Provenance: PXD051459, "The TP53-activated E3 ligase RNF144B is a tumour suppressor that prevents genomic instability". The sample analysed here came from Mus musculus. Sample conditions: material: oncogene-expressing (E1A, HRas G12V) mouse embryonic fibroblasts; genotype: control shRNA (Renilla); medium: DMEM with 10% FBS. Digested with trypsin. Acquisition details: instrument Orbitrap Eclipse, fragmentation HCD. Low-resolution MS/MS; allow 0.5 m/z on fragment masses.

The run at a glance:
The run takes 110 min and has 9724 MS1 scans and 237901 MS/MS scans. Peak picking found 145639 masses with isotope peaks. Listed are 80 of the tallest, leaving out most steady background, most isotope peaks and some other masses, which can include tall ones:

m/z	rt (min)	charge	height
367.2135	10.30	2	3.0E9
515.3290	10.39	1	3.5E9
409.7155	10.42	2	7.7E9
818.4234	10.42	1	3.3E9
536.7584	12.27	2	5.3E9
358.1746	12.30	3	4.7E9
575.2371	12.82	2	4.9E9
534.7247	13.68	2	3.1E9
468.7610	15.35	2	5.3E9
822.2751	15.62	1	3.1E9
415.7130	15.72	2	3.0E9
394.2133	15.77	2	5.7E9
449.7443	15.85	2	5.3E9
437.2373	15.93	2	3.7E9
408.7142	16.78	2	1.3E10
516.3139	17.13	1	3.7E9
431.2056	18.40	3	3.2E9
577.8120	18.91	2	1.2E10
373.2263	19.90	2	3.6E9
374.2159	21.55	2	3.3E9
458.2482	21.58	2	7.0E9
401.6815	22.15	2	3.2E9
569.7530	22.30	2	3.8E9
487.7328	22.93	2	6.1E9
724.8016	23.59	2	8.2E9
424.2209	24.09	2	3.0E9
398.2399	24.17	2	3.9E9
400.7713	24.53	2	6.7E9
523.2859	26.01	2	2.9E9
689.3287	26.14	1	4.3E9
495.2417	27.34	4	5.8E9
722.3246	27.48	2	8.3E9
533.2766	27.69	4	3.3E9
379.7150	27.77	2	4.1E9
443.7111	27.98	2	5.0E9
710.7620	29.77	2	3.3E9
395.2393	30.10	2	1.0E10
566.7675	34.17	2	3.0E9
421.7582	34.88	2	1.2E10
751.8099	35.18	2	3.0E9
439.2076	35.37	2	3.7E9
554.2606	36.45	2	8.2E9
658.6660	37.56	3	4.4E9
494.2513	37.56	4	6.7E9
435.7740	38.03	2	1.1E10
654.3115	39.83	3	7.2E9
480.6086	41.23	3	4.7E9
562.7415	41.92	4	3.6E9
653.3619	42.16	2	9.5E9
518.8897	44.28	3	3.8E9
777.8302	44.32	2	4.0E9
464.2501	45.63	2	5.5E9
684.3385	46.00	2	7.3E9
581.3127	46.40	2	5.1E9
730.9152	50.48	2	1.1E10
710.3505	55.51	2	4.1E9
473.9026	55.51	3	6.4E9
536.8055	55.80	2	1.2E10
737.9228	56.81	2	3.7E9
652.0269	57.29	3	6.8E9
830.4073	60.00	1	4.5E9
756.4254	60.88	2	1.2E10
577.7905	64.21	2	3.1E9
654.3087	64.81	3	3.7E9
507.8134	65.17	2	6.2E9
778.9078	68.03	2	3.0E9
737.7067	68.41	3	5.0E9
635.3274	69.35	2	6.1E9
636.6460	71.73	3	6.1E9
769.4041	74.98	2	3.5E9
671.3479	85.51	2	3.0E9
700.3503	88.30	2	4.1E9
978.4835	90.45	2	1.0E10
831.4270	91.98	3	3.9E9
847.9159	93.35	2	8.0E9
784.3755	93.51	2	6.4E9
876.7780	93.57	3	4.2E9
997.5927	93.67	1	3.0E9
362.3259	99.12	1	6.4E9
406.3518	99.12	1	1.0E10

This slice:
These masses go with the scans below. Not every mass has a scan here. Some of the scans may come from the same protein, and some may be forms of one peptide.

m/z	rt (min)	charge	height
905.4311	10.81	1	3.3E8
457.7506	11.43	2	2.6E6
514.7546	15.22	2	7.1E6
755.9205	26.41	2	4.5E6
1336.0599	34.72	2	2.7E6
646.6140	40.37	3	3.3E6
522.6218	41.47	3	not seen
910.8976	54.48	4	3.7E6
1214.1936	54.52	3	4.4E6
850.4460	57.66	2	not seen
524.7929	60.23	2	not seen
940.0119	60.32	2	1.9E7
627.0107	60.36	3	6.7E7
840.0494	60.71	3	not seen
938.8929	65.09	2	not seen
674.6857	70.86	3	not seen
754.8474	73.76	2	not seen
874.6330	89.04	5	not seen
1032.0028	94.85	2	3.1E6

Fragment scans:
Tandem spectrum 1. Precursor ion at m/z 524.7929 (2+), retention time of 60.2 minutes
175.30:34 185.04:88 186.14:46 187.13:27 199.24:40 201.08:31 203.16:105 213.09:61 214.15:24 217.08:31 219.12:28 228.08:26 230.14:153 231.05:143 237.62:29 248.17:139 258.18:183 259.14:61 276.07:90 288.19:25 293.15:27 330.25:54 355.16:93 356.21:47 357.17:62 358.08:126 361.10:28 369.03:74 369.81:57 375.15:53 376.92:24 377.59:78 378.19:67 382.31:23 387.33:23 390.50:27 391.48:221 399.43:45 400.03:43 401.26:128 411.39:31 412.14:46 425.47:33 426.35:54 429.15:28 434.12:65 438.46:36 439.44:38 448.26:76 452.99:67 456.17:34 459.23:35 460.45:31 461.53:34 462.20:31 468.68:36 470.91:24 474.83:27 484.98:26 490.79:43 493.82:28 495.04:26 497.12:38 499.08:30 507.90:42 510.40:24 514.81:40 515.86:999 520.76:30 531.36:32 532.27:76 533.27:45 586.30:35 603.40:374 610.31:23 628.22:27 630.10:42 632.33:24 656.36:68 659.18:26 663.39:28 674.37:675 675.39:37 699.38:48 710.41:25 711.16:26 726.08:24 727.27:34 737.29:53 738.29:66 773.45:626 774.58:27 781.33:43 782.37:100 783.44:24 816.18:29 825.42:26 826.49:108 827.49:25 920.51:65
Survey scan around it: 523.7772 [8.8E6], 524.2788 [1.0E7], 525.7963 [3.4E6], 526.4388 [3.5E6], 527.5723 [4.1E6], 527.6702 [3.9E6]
Identified fragments: 248.17 -> a2; 258.18 -> b2-H2O; 276.07 -> b2; 288.19 -> y2; 357.17 -> b3-H2O; 358.08 -> b3-NH3; 375.15 -> b3; 401.26 -> y3; 429.15 -> b4-NH3; 515.86 -> prec-H2O²⁺; 586.30 -> y5-NH3; 603.40 -> y5; 656.36 -> y6-H2O; 674.37 -> y6; 675.39 -> y6 13C; 773.45 -> y7; 774.58 -> y7 13C; 920.51 -> y8
What it could be:
1. QFVASDILR - 99%
Protein: DnaJ homolog subfamily C member 7 (Dnajc7, Q9QYI3)

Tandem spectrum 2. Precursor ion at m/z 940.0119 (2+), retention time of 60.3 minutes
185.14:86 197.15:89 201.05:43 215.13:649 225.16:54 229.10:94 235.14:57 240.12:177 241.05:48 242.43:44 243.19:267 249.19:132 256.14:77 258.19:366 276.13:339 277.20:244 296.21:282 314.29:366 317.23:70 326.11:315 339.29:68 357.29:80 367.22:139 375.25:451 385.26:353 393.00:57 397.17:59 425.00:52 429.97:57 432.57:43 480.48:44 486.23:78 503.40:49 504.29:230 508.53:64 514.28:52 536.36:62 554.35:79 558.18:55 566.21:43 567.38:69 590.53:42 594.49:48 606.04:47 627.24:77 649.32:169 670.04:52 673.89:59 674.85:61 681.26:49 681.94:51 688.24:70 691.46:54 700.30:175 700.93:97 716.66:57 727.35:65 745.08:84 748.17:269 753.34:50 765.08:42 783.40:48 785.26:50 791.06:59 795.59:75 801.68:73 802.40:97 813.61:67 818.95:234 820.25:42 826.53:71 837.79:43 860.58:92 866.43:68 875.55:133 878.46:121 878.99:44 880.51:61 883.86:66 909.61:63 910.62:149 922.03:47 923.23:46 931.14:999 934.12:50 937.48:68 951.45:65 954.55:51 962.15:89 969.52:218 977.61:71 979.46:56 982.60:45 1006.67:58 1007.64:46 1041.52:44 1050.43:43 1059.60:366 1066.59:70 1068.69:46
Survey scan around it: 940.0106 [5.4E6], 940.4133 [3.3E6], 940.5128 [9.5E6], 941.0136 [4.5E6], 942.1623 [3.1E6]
Identified fragments: 215.13 -> a2; 225.16 -> b2-H2O; 243.19 -> b2; 258.19 -> y2-H2O; 276.13 -> y2; 296.21 -> b3-H2O; 314.29 -> b3; 357.29 -> a4 or y3-H2O; 367.22 -> b4-H2O; 375.25 -> y3; 385.26 -> b4; 486.23 -> y4-H2O; 504.29 -> y4; 700.30 -> y6; 748.17 -> y13²⁺; 818.95 -> y15²⁺; 875.55 -> y16²⁺; 910.62 -> y8; 931.14 -> prec-H2O²⁺; 951.45 -> b9-H2O; 969.52 -> b9
What it could be:
1. EIAALEGERPLPVEVEK - 99%
Protein: Hepatoma-derived growth factor (Hdgf, P51859)

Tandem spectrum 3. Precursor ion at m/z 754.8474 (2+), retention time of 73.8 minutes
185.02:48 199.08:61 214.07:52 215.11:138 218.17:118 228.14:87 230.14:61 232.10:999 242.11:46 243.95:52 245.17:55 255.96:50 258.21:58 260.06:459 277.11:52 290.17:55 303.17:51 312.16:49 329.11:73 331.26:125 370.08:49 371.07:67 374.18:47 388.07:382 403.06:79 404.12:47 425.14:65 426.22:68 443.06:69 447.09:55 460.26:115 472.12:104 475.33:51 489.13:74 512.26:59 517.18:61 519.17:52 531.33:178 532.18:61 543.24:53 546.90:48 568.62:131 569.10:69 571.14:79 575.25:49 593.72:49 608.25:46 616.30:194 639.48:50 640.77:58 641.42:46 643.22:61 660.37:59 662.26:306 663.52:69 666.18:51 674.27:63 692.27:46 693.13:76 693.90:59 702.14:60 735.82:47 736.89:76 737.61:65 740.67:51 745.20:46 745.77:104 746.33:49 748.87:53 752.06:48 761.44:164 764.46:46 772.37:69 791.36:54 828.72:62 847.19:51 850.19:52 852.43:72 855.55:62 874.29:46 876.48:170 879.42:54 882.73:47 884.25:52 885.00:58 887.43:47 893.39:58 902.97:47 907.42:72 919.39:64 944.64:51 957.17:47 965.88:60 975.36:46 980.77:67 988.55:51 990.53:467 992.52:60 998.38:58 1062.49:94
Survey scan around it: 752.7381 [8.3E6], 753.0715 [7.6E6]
Identified fragments: 218.17 -> y2; 232.10 -> a2; 242.11 -> b2-H2O; 260.06 -> b2; 331.26 -> y3; 370.08 -> b3-H2O; 371.07 -> b3-NH3; 388.07 -> b3; 460.26 -> y4; 519.17 -> b4; 531.33 -> y5; 532.18 -> y5 13C; 616.30 -> b5-NH3 or y11-H2O²⁺; 662.26 -> y6; 745.77 -> prec-H2O²⁺; 761.44 -> y7; 876.48 -> y8; 990.53 -> y9
What it could be:
1. C(+57.02)VQMNDVMAELAK - 99%
Protein: Glutaredoxin-3 (Glrx3, Q9CQM9)

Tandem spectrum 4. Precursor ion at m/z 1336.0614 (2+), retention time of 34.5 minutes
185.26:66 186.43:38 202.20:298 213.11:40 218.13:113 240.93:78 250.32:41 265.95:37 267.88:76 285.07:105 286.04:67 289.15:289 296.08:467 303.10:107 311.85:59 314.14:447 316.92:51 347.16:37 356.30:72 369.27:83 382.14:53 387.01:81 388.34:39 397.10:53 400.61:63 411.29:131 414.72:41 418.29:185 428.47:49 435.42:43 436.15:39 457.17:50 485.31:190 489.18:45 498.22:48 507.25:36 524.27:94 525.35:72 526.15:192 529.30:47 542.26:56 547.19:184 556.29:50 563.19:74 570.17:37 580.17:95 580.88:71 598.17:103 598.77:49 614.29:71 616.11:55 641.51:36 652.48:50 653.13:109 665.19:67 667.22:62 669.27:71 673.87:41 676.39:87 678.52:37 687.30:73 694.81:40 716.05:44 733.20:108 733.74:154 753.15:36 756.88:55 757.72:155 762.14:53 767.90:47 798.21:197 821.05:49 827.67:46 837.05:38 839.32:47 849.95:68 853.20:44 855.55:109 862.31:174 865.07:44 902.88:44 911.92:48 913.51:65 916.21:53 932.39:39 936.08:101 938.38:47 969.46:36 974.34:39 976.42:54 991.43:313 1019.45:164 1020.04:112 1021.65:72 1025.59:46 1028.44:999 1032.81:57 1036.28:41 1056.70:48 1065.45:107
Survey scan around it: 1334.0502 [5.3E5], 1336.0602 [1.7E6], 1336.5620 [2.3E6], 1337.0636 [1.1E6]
Identified fragments: 202.20 -> b2; 218.13 -> y2; 285.07 -> b3-H2O; 289.15 -> y3; 303.10 -> b3; 382.14 -> b4-H2O; 418.29 -> y4; 547.19 -> y5; 598.17 -> b6-H2O; 676.39 -> y6; 733.20 -> y7; 757.72 -> y14²⁺; 862.31 -> y8; 974.34 -> y9-NH3; 991.43 -> y9; 1019.45 -> y20-H2O²⁺; 1028.44 -> y20²⁺
What it could be:
1. NSTPSEPDSGQGPPAEEEEGEEEAAK - 99%
Protein: Hepatoma-derived growth factor (Hdgf, P51859)

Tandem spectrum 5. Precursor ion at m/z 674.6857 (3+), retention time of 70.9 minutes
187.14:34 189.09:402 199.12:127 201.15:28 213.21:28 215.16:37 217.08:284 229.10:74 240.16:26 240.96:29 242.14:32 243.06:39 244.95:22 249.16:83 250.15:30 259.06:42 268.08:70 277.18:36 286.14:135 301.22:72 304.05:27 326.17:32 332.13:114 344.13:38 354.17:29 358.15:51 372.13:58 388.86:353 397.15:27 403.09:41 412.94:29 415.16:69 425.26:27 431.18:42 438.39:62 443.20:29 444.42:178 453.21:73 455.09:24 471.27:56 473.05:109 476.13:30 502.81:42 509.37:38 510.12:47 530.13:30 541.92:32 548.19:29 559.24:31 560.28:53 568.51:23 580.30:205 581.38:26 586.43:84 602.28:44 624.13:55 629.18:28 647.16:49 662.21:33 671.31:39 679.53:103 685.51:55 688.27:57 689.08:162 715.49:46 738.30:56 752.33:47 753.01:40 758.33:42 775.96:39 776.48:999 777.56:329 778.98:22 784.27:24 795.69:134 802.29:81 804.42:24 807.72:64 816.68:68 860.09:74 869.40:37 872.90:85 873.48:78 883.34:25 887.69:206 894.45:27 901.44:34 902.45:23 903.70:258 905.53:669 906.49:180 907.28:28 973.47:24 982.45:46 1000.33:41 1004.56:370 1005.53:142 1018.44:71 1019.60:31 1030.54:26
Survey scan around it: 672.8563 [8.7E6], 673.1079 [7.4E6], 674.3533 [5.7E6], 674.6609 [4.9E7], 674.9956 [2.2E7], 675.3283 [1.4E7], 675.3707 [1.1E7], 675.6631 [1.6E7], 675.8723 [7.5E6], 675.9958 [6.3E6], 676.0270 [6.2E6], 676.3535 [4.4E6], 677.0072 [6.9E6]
Identified fragments: 286.14 -> b2; 388.86 -> b6²⁺; 502.81 -> y8²⁺; 679.53 -> b11-H2O²⁺; 776.48 -> b6; 777.56 -> b6 13C; 903.70 -> y7; 905.53 -> b7; 906.49 -> b7 13C; 1004.56 -> y8; 1005.53 -> y8 13C
What it could be:
1. ERIETFELTQKLQ(+0.98)EEK - 40%
2. ERIETFELTQ(+0.98)KLQEEK - 30%
Positional isomers that this scan does not fully resolve.
Protein: Centriole and centriolar satellite protein OFD1 (Ofd1, Q80Z25), if the peptide is right

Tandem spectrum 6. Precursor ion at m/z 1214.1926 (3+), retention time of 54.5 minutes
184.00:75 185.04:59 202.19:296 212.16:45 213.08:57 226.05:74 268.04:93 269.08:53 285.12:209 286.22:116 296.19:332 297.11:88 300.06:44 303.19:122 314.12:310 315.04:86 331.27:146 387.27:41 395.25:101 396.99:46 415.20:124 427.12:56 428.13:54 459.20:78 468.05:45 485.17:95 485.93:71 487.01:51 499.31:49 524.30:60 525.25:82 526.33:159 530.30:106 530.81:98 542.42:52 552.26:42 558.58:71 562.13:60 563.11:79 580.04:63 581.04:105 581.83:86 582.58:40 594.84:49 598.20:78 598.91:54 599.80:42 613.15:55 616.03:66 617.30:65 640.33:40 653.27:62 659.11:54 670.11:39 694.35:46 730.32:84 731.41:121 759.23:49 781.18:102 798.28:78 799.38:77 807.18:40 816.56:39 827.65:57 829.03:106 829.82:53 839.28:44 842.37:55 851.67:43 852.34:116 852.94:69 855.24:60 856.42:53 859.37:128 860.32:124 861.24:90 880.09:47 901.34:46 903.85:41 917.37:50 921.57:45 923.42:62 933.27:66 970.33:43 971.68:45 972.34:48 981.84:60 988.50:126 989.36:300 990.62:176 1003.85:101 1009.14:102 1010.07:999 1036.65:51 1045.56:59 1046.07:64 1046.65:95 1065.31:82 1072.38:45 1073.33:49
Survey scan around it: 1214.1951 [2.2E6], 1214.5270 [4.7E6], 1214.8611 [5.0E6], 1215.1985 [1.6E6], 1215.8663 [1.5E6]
Identified fragments: 202.19 -> b2; 285.12 -> b3-H2O; 303.19 -> b3; 314.12 -> y3-NH3; 331.27 -> y3; 530.30 -> y5; 730.32 -> y7; 829.03 -> y23³⁺; 859.37 -> y8; 972.34 -> b10; 988.50 -> y9; 989.36 -> b20-H2O²⁺; 1045.56 -> y19²⁺
What it could be:
1. NSTPSEPDSGQGPPAEEEEGEEEAAKEEAEAQGVR - 99%
Protein: Hepatoma-derived growth factor (Hdgf, P51859)

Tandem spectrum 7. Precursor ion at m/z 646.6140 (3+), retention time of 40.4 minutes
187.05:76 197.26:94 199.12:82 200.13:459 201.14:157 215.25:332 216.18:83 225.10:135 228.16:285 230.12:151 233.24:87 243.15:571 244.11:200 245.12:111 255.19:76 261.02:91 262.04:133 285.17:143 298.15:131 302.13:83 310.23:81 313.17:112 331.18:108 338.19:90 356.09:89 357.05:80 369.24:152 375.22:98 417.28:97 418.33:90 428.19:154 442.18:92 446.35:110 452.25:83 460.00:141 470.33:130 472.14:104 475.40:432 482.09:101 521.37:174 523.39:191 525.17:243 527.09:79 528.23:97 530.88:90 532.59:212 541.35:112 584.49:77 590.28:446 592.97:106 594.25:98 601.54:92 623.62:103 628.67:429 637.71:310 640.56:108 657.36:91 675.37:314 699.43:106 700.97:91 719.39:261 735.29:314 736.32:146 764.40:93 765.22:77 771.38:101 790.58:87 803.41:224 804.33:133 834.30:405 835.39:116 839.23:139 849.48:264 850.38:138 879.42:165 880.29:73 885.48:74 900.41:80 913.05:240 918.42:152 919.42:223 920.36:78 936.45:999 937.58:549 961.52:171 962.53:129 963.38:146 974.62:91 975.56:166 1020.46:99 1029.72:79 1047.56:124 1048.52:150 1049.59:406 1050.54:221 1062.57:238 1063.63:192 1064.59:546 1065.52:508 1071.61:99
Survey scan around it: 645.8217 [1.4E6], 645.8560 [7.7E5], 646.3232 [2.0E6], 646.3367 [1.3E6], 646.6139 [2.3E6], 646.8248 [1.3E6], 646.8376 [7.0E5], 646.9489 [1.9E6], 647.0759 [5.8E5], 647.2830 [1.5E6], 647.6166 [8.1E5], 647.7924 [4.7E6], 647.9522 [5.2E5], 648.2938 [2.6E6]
Identified fragments: 243.15 -> b2-H2O; 338.19 -> b5²⁺; 417.28 -> b3; 475.40 -> y4; 590.28 -> y5; 657.36 -> b5-H2O; 675.37 -> b5; 719.39 -> y6; 803.41 -> b6; 804.33 -> b6 13C; 834.30 -> y7; 835.39 -> y7 13C; 900.41 -> b7-H2O; 913.05 -> y15²⁺; 918.42 -> b7; 963.38 -> y8; 975.56 -> b8; 1020.46 -> y9
What it could be:
1. IFREEQN(+0.98)GEDEDGGWR - 85%
Protein: GRB10-interacting GYF protein 2 (Gigyf2, Q6Y7W8)

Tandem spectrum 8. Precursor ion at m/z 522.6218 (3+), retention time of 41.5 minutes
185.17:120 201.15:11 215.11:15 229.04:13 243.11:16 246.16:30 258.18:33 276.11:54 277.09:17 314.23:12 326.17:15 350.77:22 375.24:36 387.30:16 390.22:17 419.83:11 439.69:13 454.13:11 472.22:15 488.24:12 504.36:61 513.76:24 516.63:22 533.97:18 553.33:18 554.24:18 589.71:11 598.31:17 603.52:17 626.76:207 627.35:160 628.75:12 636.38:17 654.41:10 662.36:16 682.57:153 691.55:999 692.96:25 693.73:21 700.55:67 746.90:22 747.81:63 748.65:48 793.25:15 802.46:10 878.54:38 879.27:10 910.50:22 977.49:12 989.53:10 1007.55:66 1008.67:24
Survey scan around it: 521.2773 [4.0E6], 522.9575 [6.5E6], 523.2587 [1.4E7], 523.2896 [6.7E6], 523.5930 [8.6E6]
Relative to scan 2, the neutral mass is about 313.17 Da lighter. The peaks in common include scan 2's y2, y3, y4, y6, y8 and y13²⁺.
Identified fragments: 185.17 -> b2; 258.18 -> y2-H2O; 276.11 -> y2; 375.24 -> y3; 504.36 -> y4; 626.76 -> y11²⁺; 682.57 -> y12-H2O²⁺ or y6-H2O; 691.55 -> y12²⁺; 700.55 -> y6; 747.81 -> y13²⁺; 910.50 -> y8
What it could be:
1. ALEGERPLPVEVEK - 99%
Protein: Hepatoma-derived growth factor (Hdgf, P51859)

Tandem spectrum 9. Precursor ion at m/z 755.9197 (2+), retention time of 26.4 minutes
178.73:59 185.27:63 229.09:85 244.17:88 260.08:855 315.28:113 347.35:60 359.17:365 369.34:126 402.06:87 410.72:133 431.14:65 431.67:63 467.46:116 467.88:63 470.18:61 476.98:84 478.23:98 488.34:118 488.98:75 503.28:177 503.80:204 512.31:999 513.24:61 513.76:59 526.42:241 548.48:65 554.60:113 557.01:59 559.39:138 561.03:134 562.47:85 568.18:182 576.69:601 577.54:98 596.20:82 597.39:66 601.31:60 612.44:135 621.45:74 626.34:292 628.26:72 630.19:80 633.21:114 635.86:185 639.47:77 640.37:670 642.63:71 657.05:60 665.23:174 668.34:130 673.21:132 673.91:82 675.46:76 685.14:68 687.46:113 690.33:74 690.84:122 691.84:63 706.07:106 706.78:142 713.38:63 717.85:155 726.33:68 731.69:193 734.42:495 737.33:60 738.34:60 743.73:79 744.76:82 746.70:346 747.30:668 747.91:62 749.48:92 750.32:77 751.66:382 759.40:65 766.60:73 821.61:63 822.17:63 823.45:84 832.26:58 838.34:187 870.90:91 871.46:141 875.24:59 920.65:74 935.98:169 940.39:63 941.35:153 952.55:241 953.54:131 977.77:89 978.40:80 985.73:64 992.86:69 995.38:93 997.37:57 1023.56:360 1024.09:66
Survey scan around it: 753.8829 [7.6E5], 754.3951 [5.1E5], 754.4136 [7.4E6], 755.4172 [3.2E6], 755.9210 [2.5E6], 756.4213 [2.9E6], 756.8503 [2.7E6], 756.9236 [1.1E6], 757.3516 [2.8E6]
Identified fragments: 260.08 -> y2; 359.17 -> y3; 488.34 -> y4; 512.31 -> b10²⁺; 526.42 -> b5; 559.39 -> y5; 576.69 -> b11²⁺ or y11-H2O²⁺; 612.44 -> a6; 640.37 -> b6; 673.21 -> y6; 737.33 -> b7; 747.30 -> prec-H2O²⁺; 838.34 -> b8; 871.46 -> y8; 952.55 -> b9; 953.54 -> b9 13C; 1023.56 -> b10
What it could be:
1. RALGQNPTNAEVLK - 99%
Protein: Myosin light polypeptide 6 (Myl6, Q60605) (or a close relative)

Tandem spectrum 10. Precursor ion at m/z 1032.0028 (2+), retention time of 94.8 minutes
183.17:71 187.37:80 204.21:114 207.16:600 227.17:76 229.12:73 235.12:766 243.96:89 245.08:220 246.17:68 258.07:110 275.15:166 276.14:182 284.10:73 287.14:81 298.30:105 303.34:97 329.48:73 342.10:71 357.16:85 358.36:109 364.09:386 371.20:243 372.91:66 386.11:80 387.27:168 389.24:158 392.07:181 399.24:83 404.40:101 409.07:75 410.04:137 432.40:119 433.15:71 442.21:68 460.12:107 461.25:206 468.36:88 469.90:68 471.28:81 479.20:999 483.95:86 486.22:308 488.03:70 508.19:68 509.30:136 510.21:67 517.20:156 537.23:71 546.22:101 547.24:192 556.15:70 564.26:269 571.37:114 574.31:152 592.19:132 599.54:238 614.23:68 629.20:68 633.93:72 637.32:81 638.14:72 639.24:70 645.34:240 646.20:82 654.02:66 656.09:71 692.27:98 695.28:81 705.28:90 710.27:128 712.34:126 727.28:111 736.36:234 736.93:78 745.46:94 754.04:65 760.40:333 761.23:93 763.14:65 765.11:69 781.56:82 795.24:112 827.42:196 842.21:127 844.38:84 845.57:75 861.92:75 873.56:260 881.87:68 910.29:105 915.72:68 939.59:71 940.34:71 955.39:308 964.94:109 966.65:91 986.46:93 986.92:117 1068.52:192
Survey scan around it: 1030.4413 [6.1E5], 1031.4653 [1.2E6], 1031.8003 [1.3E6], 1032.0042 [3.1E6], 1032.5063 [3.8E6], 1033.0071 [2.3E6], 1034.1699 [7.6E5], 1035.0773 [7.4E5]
Identified fragments: 207.16 -> a2; 235.12 -> b2; 276.14 -> y2; 364.09 -> b3; 461.25 -> b4-H2O; 479.20 -> b4; 517.20 -> y4; 564.26 -> a5; 574.31 -> b5-H2O; 592.19 -> b5; 645.34 -> y5; 646.20 -> y5 13C; 736.36 -> y12²⁺; 760.40 -> y6; 761.23 -> y6 13C; 873.56 -> y7; 986.46 -> y8
What it could be:
1. SFEDIPLC(+57.02)DILDQIQEK - 99%
Protein: Myb-binding protein 1A (Mybbp1a, Q7TPV4)

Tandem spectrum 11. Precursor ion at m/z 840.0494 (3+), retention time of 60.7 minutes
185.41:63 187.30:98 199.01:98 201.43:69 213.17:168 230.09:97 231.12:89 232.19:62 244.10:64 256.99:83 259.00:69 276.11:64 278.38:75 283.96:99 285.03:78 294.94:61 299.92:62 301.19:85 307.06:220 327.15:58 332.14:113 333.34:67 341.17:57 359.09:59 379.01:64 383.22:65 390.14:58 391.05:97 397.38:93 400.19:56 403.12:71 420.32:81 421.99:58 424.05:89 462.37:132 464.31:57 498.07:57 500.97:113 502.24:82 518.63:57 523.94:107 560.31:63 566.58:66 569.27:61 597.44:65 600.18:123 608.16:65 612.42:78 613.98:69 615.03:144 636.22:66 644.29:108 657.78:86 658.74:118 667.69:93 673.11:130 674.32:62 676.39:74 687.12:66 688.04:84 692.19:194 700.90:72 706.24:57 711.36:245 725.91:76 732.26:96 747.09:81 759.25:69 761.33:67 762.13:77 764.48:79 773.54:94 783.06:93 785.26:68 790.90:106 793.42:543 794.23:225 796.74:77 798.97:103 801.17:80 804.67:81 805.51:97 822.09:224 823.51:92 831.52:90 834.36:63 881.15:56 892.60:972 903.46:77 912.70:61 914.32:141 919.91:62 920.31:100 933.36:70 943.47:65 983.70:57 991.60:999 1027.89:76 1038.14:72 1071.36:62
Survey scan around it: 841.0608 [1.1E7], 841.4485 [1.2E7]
Identified fragments: 213.17 -> b2; 276.11 -> y2; 397.38 -> b4 or y7²⁺; 462.37 -> y4; 597.44 -> b6; 657.78 -> b12²⁺; 692.19 -> y6; 711.36 -> b7; 793.42 -> y7; 794.23 -> y7 13C; 823.51 -> b8-NH3; 892.60 -> y8; 914.32 -> b17²⁺; 991.60 -> y9
What it could be:
1. VLSPVTNEDEDDNVVVTDDADEK - 99%
Protein: Myb-binding protein 1A (Mybbp1a, Q7TPV4)

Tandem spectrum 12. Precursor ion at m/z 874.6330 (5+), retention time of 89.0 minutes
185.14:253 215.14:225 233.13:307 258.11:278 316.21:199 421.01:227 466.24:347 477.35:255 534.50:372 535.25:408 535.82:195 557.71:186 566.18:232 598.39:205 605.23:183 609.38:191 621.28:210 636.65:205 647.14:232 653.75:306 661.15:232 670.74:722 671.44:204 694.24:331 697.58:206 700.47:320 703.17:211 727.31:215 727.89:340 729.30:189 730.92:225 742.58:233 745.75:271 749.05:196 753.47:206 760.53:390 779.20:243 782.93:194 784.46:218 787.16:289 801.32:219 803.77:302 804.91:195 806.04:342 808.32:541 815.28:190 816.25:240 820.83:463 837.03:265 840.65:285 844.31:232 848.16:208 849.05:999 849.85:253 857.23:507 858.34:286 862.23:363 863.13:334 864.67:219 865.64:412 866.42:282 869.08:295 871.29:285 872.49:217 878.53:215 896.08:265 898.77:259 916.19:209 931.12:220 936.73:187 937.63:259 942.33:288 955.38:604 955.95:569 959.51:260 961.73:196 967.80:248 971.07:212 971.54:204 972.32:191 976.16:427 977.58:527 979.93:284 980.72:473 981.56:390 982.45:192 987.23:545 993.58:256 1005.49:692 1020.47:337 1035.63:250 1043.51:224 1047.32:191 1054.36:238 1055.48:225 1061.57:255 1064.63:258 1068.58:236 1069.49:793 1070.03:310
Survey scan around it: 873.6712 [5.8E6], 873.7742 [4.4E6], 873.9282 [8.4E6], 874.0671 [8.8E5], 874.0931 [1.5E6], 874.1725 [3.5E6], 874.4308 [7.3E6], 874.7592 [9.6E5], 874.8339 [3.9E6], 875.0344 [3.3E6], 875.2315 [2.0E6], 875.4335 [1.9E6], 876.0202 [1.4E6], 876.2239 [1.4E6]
Identified fragments: 215.14 -> y2-NH3; 421.01 -> b7²⁺; 466.24 -> y4; 477.35 -> b8²⁺; 694.24 -> y6; 727.31 -> b12²⁺; 820.83 -> y23³⁺ or b13²⁺; 849.05 -> b14²⁺; 878.53 -> y8; 955.38 -> b16²⁺; 987.23 -> y19²⁺; 1068.58 -> b9 or y20²⁺
What it could be:
1. RALQAYHLDPQC(+57.02)WGVNVQPYSGSPANFAVYTALVEPHGR - 99%
Protein: Serine hydroxymethyltransferase, cytosolic (Shmt1, P50431)

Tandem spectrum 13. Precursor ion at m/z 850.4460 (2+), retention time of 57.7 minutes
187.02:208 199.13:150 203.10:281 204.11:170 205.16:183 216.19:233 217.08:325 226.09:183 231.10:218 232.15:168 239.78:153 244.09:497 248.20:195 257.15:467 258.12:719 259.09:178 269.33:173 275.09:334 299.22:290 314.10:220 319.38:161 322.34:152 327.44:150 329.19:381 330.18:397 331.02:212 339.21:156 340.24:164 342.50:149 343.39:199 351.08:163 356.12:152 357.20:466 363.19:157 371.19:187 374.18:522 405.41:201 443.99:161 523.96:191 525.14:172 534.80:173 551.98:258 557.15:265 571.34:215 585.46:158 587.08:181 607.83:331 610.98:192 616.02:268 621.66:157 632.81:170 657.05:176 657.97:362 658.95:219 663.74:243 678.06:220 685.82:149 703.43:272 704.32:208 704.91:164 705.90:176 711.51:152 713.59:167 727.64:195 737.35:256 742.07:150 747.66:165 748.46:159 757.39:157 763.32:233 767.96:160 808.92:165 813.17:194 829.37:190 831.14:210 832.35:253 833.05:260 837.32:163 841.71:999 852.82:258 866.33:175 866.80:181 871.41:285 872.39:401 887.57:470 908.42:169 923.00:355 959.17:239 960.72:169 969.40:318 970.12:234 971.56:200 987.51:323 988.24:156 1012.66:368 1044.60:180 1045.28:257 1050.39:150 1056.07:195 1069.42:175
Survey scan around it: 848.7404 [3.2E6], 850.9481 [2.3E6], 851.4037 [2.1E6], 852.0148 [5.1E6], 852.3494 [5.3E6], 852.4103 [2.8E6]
Identified fragments: 187.02 -> b2; 216.19 -> a3; 226.09 -> b3-H2O; 244.09 -> b3; 257.15 -> y2-H2O; 275.09 -> y2; 339.21 -> b4-H2O; 357.20 -> b4; 374.18 -> y3; 557.15 -> a6; 607.83 -> y10²⁺; 841.71 -> prec-H2O²⁺; 887.57 -> y7; 969.40 -> b9
What it could be:
1. GEGIEVLDRDIEVQK - 95%
Protein: Liprin-beta-1 (Ppfibp1, Q8C8U0)

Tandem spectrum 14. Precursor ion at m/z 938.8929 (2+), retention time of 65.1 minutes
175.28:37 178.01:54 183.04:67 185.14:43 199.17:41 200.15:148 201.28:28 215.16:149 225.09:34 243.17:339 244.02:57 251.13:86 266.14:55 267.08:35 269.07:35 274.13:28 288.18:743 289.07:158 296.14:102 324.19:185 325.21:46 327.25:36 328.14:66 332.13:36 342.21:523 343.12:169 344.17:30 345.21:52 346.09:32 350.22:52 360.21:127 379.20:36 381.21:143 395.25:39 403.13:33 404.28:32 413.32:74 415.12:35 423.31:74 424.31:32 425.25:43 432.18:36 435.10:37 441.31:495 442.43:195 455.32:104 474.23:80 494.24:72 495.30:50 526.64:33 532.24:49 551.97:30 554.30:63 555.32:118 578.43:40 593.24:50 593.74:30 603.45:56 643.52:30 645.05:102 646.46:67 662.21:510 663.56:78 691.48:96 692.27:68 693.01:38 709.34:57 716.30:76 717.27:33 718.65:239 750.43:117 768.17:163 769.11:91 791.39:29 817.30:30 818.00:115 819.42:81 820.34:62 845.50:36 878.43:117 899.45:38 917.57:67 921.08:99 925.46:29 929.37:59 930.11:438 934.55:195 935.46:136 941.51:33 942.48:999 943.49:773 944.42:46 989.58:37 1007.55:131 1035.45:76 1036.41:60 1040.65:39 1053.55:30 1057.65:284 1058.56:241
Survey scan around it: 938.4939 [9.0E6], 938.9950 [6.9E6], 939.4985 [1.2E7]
Identified fragments: 175.28 -> y1; 183.04 -> b2-NH3; 200.15 -> b2; 274.13 -> y2; 327.25 -> y3-H2O; 332.13 -> a3; 342.21 -> b3-H2O; 345.21 -> y3; 360.21 -> b3; 474.23 -> y4; 603.45 -> y5; 750.43 -> y6; 878.43 -> y7; 930.11 -> prec-H2O²⁺; 989.58 -> y8-H2O; 1007.55 -> y8
What it could be:
1. AQC(+57.02)YMDTEQFEEAVR - 90%
Protein: DnaJ homolog subfamily C member 7 (Dnajc7, Q9QYI3)

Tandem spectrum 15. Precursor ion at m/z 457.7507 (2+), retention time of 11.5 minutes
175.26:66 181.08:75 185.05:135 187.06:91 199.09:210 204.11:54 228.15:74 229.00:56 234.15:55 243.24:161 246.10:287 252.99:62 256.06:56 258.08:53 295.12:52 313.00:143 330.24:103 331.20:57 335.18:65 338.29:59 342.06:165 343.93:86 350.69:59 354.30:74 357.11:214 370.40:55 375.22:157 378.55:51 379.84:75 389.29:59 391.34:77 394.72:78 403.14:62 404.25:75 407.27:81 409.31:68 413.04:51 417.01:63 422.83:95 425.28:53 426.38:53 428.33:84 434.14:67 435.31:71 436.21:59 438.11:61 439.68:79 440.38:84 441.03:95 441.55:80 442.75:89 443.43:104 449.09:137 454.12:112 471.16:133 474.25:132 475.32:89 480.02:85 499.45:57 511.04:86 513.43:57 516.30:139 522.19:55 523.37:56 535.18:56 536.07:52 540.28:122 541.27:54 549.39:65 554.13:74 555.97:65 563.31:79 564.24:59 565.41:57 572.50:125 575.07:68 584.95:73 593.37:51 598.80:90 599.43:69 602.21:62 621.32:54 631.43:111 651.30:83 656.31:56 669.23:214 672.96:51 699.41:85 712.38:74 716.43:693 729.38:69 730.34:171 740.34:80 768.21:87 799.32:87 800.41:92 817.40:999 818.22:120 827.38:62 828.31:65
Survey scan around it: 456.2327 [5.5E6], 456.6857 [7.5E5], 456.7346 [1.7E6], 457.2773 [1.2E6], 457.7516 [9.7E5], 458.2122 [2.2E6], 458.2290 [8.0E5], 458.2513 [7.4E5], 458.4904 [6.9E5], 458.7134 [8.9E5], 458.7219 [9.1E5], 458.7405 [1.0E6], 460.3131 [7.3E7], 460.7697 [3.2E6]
Identified fragments: 181.08 -> b2-H2O; 199.09 -> b2; 228.15 -> y2-H2O; 246.10 -> y2; 295.12 -> b3-H2O; 313.00 -> b3; 375.22 -> y3; 474.25 -> y4; 522.19 -> b5-H2O; 540.28 -> b5; 541.27 -> b5 13C; 651.30 -> b6-H2O; 669.23 -> b6; 716.43 -> y6; 800.41 -> y7-NH3; 817.40 -> y7; 818.22 -> y7 13C
What it could be:
1. PTNQVEVK - 99%
Protein: Protein kinase C binding protein 1 (Zmynd8, Q80Y82)

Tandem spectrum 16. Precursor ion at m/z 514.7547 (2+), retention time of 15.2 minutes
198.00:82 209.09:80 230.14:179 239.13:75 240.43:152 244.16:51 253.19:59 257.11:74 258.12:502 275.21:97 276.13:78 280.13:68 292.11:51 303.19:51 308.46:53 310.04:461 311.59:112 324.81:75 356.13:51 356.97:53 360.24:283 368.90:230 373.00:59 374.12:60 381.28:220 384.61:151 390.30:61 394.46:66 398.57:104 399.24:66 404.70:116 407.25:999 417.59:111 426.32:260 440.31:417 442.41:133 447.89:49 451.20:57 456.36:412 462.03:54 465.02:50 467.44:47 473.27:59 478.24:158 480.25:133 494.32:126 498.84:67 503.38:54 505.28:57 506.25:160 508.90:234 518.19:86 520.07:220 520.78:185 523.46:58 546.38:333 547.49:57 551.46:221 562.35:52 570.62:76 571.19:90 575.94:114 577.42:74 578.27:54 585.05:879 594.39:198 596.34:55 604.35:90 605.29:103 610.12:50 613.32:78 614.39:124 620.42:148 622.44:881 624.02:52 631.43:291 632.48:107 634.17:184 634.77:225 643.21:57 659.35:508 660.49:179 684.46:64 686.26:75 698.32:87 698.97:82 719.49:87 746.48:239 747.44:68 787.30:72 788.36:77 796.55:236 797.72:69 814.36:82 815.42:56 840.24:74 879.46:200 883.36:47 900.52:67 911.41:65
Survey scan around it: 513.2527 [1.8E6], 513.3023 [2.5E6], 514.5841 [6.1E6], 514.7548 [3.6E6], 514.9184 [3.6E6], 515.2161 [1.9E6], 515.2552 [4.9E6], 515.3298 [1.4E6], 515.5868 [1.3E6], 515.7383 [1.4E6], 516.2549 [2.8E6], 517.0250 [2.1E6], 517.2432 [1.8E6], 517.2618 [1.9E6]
Identified fragments: 292.11 -> y2-H2O; 310.04 -> y2; 407.25 -> y3; 440.31 -> b8²⁺; 478.24 -> y4; 480.25 -> b4; 551.46 -> b5; 604.35 -> b6-H2O; 622.44 -> b6; 686.26 -> y6; 719.49 -> b7; 787.30 -> y7; 879.46 -> b8; 900.52 -> y8
What it could be:
1. KLTHAAPC(+57.02)M - 99%
Protein: Glutaredoxin-3 (Glrx3, Q9CQM9)

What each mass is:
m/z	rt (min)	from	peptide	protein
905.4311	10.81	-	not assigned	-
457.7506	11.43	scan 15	PTNQVEVK	Zmynd8
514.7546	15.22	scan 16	KLTHAAPC(+57.02)M	Glrx3
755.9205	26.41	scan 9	RALGQNPTNAEVLK	Myl6 (or a close relative)
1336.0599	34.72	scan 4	NSTPSEPDSGQGPPAEEEEGEEEAAK	Hdgf
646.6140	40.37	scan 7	IFREEQN(+0.98)GEDEDGGWR	Gigyf2
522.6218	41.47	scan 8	ALEGERPLPVEVEK	Hdgf
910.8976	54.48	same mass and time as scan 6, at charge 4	NSTPSEPDSGQGPPAEEEEGEEEAAKEEAEAQGVR	Hdgf
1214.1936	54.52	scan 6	NSTPSEPDSGQGPPAEEEEGEEEAAKEEAEAQGVR	Hdgf
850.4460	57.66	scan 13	GEGIEVLDRDIEVQK	Ppfibp1
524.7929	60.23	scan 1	QFVASDILR	Dnajc7
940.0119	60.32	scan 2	EIAALEGERPLPVEVEK	Hdgf
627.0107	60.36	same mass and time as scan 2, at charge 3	EIAALEGERPLPVEVEK	Hdgf
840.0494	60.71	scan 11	VLSPVTNEDEDDNVVVTDDADEK	Mybbp1a
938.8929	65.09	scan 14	AQC(+57.02)YMDTEQFEEAVR	Dnajc7
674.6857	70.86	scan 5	ERIETFELTQKLQ(+0.98)EEK (only a guess)	Ofd1, if the peptide is right
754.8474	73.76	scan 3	C(+57.02)VQMNDVMAELAK	Glrx3
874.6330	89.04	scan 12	RALQAYHLDPQC(+57.02)WGVNVQPYSGSPANFAVYTALVEPHGR	Shmt1
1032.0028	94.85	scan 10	SFEDIPLC(+57.02)DILDQIQEK	Mybbp1a

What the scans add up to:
- Scans 1 and 14: 2 peptides of DnaJ homolog subfamily C member 7 (Dnajc7, Q9QYI3). These scans cover residues 196-204 and 335-349 of its 494 residues.
- Scans 2, 4, 6 and 8: 4 peptides of Hepatoma-derived growth factor (Hdgf, P51859). These scans cover residues 181-232 of its 237 residues.
- Scans 3 and 16: 2 peptides of Glutaredoxin-3 (Glrx3, Q9CQM9). These scans cover residues 48-60 and 141-149 of its 337 residues.
- Scans 10 and 11: 2 peptides of Myb-binding protein 1A (Mybbp1a, Q7TPV4). These scans cover residues 100-116 and 690-712 of its 1344 residues.